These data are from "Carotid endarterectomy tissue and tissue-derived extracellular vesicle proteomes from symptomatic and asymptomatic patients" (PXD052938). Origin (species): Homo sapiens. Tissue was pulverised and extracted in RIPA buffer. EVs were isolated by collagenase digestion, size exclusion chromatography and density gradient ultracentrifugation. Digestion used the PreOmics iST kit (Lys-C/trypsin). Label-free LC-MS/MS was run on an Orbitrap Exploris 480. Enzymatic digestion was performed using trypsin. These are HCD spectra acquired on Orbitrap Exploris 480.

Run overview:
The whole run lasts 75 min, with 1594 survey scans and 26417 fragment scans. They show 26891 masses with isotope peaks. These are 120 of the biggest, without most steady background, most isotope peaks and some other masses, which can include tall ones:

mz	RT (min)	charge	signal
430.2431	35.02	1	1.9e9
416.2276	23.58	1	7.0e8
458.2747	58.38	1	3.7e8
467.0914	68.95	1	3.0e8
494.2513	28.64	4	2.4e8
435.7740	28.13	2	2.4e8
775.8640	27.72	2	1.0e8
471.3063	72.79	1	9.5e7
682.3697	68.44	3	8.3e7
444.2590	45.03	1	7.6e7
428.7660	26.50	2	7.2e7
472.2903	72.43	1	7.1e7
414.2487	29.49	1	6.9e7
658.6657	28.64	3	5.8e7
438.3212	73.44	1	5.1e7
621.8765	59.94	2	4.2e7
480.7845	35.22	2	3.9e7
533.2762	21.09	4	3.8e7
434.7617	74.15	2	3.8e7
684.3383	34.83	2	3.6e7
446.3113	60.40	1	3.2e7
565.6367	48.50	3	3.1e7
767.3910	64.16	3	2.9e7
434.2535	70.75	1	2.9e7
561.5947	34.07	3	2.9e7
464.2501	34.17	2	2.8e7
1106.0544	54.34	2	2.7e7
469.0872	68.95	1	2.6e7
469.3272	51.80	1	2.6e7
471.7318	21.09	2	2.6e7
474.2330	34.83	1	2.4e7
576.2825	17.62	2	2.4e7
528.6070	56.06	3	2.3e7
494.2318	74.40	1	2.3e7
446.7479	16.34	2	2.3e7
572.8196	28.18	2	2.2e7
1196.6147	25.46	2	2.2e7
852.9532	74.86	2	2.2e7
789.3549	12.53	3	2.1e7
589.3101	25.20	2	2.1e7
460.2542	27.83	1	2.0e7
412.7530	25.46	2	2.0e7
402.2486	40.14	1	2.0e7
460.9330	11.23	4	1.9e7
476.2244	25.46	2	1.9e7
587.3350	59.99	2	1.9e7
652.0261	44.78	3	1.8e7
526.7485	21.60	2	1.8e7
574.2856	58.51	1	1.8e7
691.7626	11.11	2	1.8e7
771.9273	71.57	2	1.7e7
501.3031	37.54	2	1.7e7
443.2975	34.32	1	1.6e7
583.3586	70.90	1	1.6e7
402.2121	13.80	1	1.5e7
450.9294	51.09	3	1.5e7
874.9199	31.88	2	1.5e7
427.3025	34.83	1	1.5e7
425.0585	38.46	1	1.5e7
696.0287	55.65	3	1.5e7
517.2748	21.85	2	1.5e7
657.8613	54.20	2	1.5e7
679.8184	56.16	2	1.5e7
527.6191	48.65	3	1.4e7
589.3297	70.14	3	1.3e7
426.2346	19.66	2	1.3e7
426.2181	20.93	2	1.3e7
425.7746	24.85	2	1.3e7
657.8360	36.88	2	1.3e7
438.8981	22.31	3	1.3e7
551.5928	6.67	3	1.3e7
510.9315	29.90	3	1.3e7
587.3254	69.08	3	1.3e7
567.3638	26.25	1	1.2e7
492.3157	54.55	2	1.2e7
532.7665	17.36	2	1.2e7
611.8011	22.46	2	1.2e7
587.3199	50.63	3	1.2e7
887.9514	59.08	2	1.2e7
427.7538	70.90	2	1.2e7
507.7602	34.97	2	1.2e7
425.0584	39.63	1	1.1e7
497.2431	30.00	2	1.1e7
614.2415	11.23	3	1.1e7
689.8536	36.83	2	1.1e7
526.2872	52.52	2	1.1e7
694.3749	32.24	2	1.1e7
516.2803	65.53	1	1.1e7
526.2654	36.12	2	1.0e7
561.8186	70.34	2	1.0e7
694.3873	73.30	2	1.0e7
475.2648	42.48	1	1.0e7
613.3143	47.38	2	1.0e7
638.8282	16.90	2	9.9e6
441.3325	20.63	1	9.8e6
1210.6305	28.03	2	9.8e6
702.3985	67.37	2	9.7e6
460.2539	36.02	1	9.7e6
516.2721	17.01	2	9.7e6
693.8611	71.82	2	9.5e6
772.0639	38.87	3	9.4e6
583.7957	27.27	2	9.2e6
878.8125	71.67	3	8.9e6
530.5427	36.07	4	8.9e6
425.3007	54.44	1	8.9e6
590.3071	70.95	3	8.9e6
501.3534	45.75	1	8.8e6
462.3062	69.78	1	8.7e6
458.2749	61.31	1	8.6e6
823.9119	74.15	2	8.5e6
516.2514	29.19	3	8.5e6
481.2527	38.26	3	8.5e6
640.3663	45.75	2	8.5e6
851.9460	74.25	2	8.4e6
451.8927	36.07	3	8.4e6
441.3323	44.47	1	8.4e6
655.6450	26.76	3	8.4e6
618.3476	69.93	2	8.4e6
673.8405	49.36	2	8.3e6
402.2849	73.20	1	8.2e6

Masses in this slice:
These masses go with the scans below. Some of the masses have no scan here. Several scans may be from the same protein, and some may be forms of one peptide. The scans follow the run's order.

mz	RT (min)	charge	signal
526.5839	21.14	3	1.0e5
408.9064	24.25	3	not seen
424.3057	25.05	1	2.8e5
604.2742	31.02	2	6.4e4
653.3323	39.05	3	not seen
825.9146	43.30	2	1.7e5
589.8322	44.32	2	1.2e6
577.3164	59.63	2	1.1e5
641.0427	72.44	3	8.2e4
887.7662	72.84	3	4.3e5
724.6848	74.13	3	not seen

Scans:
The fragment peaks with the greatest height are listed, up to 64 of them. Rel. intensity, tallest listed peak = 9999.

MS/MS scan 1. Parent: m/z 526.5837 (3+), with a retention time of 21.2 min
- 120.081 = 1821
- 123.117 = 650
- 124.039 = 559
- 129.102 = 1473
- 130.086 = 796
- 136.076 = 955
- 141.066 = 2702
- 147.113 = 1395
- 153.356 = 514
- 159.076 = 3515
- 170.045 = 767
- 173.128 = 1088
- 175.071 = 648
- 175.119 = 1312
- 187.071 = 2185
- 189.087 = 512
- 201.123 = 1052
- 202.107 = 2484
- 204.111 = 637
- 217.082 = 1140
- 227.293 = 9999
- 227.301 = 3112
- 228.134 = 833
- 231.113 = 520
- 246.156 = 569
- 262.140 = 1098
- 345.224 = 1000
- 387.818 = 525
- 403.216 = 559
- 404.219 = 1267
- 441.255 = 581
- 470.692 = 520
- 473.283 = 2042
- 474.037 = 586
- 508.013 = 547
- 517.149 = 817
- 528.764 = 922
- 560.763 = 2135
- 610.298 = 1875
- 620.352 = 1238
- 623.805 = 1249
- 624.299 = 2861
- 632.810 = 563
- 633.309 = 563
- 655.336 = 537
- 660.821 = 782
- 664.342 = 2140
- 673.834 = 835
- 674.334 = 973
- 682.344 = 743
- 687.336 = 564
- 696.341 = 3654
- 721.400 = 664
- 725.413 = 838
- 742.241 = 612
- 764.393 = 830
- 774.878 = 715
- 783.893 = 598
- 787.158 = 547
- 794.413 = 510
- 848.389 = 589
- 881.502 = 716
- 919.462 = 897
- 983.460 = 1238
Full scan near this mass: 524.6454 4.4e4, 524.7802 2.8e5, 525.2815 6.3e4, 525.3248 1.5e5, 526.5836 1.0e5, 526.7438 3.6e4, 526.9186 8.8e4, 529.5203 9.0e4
Putative IDs:
* GEATVHM[+15.9949]DTFQVAR, near certain, 99%
Ions assigned: 120.081 -> imm. F; 159.076 -> a2; 175.119 -> y1; 187.071 -> b2; 246.156 -> y2; 345.224 -> y3; 470.692 -> b9-H2O++; 473.283 -> y4; 528.764 -> y9-CH4SO++; 560.763 -> y9++; 610.298 -> y10++; 620.352 -> y5; 660.821 -> y11++; 664.342 -> y12-CH4SO++; 687.336 -> y12-H2O++; 696.341 -> y12++; 721.400 -> y6; 919.462 -> y8-CH4SO; 983.460 -> y8

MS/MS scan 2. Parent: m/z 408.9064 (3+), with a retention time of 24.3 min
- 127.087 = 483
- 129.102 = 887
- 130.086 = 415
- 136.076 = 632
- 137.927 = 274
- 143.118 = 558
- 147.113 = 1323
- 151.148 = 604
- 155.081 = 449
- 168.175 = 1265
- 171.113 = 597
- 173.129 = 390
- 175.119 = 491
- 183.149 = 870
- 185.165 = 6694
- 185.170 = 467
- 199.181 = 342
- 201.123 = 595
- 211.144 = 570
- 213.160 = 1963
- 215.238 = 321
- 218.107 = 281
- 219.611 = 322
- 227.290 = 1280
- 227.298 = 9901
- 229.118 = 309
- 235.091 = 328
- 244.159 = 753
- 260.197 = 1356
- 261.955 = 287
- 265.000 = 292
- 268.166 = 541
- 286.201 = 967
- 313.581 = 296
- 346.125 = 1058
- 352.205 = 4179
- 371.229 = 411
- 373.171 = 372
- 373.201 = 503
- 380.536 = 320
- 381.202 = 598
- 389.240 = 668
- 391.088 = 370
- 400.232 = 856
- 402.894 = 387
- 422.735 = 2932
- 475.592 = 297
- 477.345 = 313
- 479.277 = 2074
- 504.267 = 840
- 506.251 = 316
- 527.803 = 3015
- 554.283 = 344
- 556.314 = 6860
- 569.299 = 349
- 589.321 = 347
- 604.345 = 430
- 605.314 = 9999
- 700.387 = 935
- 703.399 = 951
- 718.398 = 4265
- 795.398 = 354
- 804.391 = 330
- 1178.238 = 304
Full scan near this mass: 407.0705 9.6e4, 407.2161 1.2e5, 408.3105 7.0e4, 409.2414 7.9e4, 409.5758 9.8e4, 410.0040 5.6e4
Putative IDs:
* LGPLVEQ[+0.9840]GRVR, near certain, 98%
Ions assigned: 143.118 -> a2; 171.113 -> b2; 175.119 -> y1; 244.159 -> y4++; 268.166 -> b3; 352.205 -> y9+++; 373.201 -> y6++; 422.735 -> y7++; 479.277 -> y8++; 527.803 -> y9++; 556.314 -> y10++

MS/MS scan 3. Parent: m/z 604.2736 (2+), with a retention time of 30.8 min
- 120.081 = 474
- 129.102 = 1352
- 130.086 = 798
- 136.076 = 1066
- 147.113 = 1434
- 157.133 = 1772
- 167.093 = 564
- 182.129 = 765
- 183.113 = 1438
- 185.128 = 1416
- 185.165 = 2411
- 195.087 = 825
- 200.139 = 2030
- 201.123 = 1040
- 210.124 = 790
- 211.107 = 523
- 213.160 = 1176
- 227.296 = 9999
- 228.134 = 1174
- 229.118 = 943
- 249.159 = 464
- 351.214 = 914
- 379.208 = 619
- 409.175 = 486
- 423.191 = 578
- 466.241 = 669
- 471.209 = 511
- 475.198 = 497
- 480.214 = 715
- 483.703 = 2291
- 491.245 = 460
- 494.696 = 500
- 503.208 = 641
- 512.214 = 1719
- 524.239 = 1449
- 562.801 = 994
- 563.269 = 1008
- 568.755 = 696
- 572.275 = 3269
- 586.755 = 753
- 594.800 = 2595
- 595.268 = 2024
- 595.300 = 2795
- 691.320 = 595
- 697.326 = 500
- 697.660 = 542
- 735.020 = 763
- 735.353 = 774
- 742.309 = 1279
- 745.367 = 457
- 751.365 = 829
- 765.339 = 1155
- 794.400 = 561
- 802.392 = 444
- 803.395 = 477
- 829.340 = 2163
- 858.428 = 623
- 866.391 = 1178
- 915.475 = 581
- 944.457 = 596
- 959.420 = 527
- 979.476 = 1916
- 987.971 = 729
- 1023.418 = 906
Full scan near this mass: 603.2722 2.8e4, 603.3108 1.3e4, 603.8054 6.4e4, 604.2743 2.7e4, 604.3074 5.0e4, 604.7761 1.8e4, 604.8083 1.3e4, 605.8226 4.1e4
Putative IDs:
* ALGHSGFEM[+15.9949]DK, near certain, 99%
Ions assigned: 120.081 -> imm. F; 129.102 -> y1-H2O; 130.086 -> y1-NH3; 147.113 -> y1; 157.133 -> a2; 185.128 -> b2; 351.214 -> a4; 379.208 -> b4; 409.175 -> y3; 466.241 -> b5; 480.214 -> y9-CH4SO++; 483.703 -> y8++; 503.208 -> y9-H2O++; 512.214 -> y9++; 568.755 -> y10++; 572.275 -> precursor-CH4SO++; 595.268 -> precursor-H2O++; 742.309 -> y6; 765.339 -> y7-CH4SO; 829.340 -> y7; 959.420 -> y9-CH4SO; 1023.418 -> y9

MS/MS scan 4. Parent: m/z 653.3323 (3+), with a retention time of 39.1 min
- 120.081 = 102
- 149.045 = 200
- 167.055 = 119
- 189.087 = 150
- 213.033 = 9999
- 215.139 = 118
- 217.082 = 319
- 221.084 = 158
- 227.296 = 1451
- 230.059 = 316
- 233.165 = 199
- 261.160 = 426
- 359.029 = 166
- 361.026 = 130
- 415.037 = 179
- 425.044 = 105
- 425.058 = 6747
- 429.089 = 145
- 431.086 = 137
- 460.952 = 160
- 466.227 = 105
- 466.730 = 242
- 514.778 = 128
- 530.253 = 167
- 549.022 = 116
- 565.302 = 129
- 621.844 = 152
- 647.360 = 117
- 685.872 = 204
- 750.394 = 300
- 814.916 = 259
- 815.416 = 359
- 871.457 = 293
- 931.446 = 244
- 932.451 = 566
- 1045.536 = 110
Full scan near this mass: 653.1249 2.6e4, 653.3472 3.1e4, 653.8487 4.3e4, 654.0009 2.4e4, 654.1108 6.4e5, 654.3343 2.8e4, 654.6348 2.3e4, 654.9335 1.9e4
Putative IDs:
* SELEEQLTPVAEETRAR, very likely, 90%
Ions assigned: 189.087 -> a2; 217.082 -> b2; 514.778 -> y9++; 565.302 -> y10++; 621.844 -> y11++; 685.872 -> y12++; 750.394 -> y13++; 814.916 -> y14++; 815.416 -> y14++ isotope; 871.457 -> y15++

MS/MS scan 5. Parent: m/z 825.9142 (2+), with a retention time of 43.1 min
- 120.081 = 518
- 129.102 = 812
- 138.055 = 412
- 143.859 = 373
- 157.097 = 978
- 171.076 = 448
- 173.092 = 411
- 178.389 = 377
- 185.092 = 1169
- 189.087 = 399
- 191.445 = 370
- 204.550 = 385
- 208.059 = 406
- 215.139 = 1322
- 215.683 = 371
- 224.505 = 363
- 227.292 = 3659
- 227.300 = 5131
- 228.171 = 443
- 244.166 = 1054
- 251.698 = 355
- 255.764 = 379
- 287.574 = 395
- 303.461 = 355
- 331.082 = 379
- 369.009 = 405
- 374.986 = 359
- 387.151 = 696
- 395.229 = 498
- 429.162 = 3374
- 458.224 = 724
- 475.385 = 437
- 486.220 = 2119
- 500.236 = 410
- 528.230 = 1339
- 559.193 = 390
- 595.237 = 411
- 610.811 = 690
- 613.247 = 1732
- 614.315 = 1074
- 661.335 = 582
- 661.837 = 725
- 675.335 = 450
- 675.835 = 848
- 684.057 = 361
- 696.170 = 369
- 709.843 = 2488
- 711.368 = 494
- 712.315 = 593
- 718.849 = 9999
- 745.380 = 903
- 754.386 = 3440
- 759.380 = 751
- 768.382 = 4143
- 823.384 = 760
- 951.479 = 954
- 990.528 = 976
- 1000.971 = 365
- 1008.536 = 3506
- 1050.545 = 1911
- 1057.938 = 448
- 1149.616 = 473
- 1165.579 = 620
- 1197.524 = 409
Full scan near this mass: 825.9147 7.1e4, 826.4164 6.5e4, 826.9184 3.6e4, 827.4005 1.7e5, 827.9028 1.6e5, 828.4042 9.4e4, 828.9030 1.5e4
Putative IDs:
* SPSDVKPLPSPDTDVP, near certain, 99%
Ions assigned: 157.097 -> a2; 185.092 -> b2; 215.139 -> y2; 228.171 -> internal VK; 387.151 -> b4; 395.229 -> internal PLPS; 429.162 -> internal PDTD; 458.224 -> a5; 486.220 -> b5; 528.230 -> y5-H2O; 610.811 -> b12++; 613.247 -> internal PSPDTD; 614.315 -> b6; 661.335 -> b13++; 661.837 -> b13++ isotope; 709.843 -> b14-H2O++; 711.368 -> b7; 712.315 -> y7-H2O; 718.849 -> b14++; 759.380 -> b15-H2O++; 768.382 -> b15++; 990.528 -> b10-H2O; 1008.536 -> b10

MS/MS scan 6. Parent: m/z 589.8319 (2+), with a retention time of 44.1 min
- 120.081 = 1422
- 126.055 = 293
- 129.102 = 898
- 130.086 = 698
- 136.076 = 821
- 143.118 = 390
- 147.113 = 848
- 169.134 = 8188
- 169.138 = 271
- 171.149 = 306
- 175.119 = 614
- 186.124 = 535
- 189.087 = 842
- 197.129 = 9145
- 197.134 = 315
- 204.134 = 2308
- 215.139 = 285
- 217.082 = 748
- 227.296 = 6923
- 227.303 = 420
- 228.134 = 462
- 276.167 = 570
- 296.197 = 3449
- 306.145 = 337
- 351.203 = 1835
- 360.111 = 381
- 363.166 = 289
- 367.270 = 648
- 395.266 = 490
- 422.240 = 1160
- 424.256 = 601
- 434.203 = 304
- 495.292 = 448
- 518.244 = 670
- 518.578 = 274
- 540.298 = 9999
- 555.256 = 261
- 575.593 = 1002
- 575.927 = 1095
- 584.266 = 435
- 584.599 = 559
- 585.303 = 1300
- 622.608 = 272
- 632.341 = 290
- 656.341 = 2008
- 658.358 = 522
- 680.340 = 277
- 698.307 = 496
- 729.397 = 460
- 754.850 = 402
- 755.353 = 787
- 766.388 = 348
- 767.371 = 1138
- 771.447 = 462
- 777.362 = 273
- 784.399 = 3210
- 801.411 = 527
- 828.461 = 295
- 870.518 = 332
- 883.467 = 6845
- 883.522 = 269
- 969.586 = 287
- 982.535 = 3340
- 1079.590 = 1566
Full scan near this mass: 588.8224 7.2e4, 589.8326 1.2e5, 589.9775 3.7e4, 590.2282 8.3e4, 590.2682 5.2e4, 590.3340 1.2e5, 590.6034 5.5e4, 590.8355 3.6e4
Putative IDs:
* VPVVQAYAFGK, near certain, 99%
Ions assigned: 120.081 -> imm. F; 129.102 -> y1-H2O; 130.086 -> y1-NH3; 136.076 -> imm. Y; 147.113 -> y1; 169.134 -> a2; 186.124 -> y2-H2O; 197.129 -> b2; 204.134 -> y2; 228.134 -> internal VQ; 296.197 -> b3; 306.145 -> internal AYA; 351.203 -> y3; 363.166 -> internal QAY; 367.270 -> a4; 395.266 -> b4; 422.240 -> y4; 424.256 -> internal PVVQ; 434.203 -> internal QAYA; 495.292 -> internal PVVQA; 540.298 -> y10++; 585.303 -> y5; 656.341 -> y6; 658.358 -> internal PVVQAY; 767.371 -> y7-NH3; 784.399 -> y7; 828.461 -> b8; 883.467 -> y8; 982.535 -> y9; 1079.590 -> y10

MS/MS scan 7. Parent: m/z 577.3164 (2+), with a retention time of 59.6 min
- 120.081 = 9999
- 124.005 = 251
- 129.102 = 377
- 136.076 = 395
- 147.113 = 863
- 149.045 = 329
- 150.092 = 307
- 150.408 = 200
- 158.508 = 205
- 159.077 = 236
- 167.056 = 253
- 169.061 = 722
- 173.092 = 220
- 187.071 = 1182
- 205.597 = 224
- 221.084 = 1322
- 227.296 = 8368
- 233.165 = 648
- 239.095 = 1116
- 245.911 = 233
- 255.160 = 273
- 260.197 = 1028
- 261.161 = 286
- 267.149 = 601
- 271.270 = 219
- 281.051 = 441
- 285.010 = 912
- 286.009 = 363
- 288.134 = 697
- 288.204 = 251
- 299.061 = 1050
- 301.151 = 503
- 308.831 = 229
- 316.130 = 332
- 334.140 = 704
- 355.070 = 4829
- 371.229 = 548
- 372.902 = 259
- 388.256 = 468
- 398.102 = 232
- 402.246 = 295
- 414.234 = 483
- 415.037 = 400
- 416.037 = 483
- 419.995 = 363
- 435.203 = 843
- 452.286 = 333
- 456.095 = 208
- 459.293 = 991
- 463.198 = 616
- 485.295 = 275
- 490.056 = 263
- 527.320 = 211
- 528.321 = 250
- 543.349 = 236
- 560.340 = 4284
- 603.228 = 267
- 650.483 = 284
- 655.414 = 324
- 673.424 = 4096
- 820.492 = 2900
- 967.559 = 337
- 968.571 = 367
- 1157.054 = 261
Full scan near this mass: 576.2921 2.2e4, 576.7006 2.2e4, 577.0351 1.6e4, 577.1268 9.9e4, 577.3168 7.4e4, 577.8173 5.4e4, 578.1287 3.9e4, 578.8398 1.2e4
Putative IDs:
* EGFFLTAQLK, near certain, 99%
Ions assigned: 120.081 -> imm. F; 129.102 -> y1-H2O; 147.113 -> y1; 159.077 -> a2; 169.061 -> b2-H2O; 173.092 -> internal TA; 187.071 -> b2; 233.165 -> internal FL-CO; 260.197 -> y2; 261.161 -> internal FL; 301.151 -> internal TAQ; 316.130 -> b3-H2O; 334.140 -> b3; 371.229 -> y3-NH3; 388.256 -> y3; 414.234 -> internal LTAQ; 459.293 -> y4; 463.198 -> b4-H2O; 560.340 -> y5; 655.414 -> y6-H2O; 673.424 -> y6; 820.492 -> y7; 967.559 -> y8

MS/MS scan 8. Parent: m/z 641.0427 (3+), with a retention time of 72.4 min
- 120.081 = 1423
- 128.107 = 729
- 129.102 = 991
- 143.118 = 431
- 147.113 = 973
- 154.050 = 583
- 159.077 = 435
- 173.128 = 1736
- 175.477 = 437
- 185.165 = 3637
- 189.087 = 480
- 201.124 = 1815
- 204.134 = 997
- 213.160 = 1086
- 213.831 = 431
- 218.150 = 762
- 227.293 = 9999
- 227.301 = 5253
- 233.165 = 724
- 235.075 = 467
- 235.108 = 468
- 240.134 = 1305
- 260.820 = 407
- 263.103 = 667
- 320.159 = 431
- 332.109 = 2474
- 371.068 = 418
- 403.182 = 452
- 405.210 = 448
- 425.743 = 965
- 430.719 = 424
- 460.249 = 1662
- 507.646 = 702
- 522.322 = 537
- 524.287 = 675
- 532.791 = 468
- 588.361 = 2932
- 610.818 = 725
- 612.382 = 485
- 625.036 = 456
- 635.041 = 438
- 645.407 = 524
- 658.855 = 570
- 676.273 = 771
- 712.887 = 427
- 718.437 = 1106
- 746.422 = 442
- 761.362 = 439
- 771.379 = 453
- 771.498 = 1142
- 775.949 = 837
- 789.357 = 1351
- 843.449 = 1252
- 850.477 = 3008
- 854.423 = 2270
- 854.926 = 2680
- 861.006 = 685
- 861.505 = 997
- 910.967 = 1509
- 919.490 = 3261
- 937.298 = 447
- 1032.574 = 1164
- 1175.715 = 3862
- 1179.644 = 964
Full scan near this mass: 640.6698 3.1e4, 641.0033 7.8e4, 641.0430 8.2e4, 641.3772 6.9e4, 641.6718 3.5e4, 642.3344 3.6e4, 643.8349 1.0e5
Putative IDs:
* VTGLDFIPGLHPILTLSK, very likely, 90%
Ions assigned: 120.081 -> imm. F; 129.102 -> y1-H2O; 147.113 -> y1; 173.128 -> a2; 201.124 -> b2; 240.134 -> b3-H2O; 588.361 -> y11++; 635.041 -> precursor-H2O+++; 718.437 -> y13++; 771.498 -> y7; 775.949 -> y14++; 861.006 -> y16++; 861.505 -> y16++ isotope; 1175.715 -> y11

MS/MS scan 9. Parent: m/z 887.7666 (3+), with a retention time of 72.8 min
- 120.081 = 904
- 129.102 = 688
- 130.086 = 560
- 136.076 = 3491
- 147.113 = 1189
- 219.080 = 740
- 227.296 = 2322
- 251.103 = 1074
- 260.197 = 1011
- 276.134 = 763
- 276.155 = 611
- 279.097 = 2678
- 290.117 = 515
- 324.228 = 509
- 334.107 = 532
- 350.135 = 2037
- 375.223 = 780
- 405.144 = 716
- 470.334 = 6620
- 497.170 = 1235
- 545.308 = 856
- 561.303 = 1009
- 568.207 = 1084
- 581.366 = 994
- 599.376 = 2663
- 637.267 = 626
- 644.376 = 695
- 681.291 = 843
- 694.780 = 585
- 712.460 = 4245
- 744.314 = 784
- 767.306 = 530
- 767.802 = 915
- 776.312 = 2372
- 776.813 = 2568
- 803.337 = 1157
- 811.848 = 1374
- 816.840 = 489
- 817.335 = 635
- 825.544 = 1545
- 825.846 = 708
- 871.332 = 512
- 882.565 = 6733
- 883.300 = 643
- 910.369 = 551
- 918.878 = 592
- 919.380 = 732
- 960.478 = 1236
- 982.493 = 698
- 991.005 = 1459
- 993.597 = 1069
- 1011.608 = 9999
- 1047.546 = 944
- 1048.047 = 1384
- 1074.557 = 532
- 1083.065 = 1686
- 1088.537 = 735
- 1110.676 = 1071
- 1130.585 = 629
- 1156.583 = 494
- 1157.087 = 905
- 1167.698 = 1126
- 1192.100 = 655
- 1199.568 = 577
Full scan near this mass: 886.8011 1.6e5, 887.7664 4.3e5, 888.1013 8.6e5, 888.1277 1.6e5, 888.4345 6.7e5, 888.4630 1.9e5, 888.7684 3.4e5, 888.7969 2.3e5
Putative IDs:
* YDAM[+15.9949]ALGNHEFDNGVEGLIEPLLK, near certain, 99%
Ions assigned: 120.081 -> imm. F; 129.102 -> y1-H2O; 130.086 -> y1-NH3; 136.076 -> imm. Y; 147.113 -> y1; 219.080 -> internal AM[+15.9949]; 251.103 -> a2; 260.197 -> y2; 279.097 -> b2; 290.117 -> internal AM[+15.9949]A; 324.228 -> internal PLL; 334.107 -> internal DAM[+15.9949]; 350.135 -> b3; 405.144 -> internal DAM[+15.9949]A; 470.334 -> y4; 497.170 -> b4; 568.207 -> b5; 581.366 -> y5-H2O; 599.376 -> y5; 681.291 -> b6; 712.460 -> y6; 767.306 -> b14-H2O++; 767.802 -> b14-NH3++; 776.312 -> b14++; 776.813 -> b14++ isotope; 816.840 -> b15-H2O++; 817.335 -> b15-NH3++; 825.544 -> y7; 825.846 -> b15++; 882.565 -> y8; 910.369 -> b17-NH3++; 918.878 -> b17++; 919.380 -> b17++ isotope; 982.493 -> y18-NH3++; 991.005 -> y18++; 993.597 -> y9-H2O; 1011.608 -> y9; 1047.546 -> y19++; 1048.047 -> y19++ isotope; 1074.557 -> y20-NH3++; 1083.065 -> y20++; 1110.676 -> y10; 1156.583 -> y21++; 1157.087 -> y21++ isotope; 1167.698 -> y11; 1192.100 -> y22++
Likely interfering peptide: GLFQVVSGGM[+15.9949]VLQLQQGDQVWVEK, 3+, precursor 887.79. Ions: 276.155 -> y2; 375.223 -> y3; 545.308 -> b5; 561.303 -> y4; 644.376 -> b6; 960.478 -> y8; 1088.537 -> y9

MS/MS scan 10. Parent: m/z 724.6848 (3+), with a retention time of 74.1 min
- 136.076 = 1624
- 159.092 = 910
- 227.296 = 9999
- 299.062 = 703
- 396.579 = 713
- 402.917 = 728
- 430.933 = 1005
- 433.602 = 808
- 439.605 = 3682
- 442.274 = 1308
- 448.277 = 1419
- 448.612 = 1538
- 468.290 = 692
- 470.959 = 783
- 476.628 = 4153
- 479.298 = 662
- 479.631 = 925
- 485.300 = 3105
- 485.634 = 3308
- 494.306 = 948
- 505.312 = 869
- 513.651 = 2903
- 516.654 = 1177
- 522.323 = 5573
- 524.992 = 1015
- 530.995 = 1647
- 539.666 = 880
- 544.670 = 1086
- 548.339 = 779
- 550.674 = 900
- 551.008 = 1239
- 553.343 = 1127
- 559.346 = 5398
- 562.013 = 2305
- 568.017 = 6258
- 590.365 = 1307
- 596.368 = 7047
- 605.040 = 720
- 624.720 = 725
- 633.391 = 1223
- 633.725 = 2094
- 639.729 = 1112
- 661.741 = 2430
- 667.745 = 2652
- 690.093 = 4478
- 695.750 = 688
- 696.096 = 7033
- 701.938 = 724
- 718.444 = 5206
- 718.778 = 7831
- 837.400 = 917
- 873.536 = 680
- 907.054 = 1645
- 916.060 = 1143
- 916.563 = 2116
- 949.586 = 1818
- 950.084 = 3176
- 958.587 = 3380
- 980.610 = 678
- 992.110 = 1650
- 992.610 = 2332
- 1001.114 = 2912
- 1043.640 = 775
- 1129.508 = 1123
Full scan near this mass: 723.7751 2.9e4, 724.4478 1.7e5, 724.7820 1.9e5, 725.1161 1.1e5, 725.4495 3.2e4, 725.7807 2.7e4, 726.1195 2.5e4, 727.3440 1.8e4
Putative IDs:
* IFNGIPDWVYEEEM[+15.9949]LATK isolated at M+1, toss-up, 40%
Ions assigned: 136.076 -> imm. Y; 159.092 -> imm. W; 837.400 -> y7; 1129.508 -> y9

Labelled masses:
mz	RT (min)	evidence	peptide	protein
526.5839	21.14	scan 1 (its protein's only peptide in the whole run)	GEATVHM[+15.9949]DTFQVAR	PID1 (rests on one peptide)
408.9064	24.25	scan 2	LGPLVEQ[+0.9840]GRVR	APOE
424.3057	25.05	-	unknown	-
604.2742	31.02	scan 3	ALGHSGFEM[+15.9949]DK	NT5E
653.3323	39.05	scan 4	SELEEQLTPVAEETRAR	APOE
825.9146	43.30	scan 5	SPSDVKPLPSPDTDVP	GYPA
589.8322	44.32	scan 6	VPVVQAYAFGK	NT5E
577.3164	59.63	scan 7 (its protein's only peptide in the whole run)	EGFFLTAQLK	THBS2 (rests on one peptide)
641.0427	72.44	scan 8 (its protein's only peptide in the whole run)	VTGLDFIPGLHPILTLSK	LEP (rests on one peptide)
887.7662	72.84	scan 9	YDAM[+15.9949]ALGNHEFDNGVEGLIEPLLK	NT5E
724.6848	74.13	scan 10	IFNGIPDWVYEEEM[+15.9949]LATK isolated at M+1 (only a guess)	FAP, if the peptide is right

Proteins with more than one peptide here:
- Scans 2 and 4: 2 peptides of Apolipoprotein E (APOE, P02649). These scans cover residues 94-110 and 199-209 of its 317 residues.
- Scans 3, 6 and 9: 3 peptides of 5'-nucleotidase (NT5E, P21589). These scans cover residues 110-133, 217-227 and 275-285 of its 574 residues.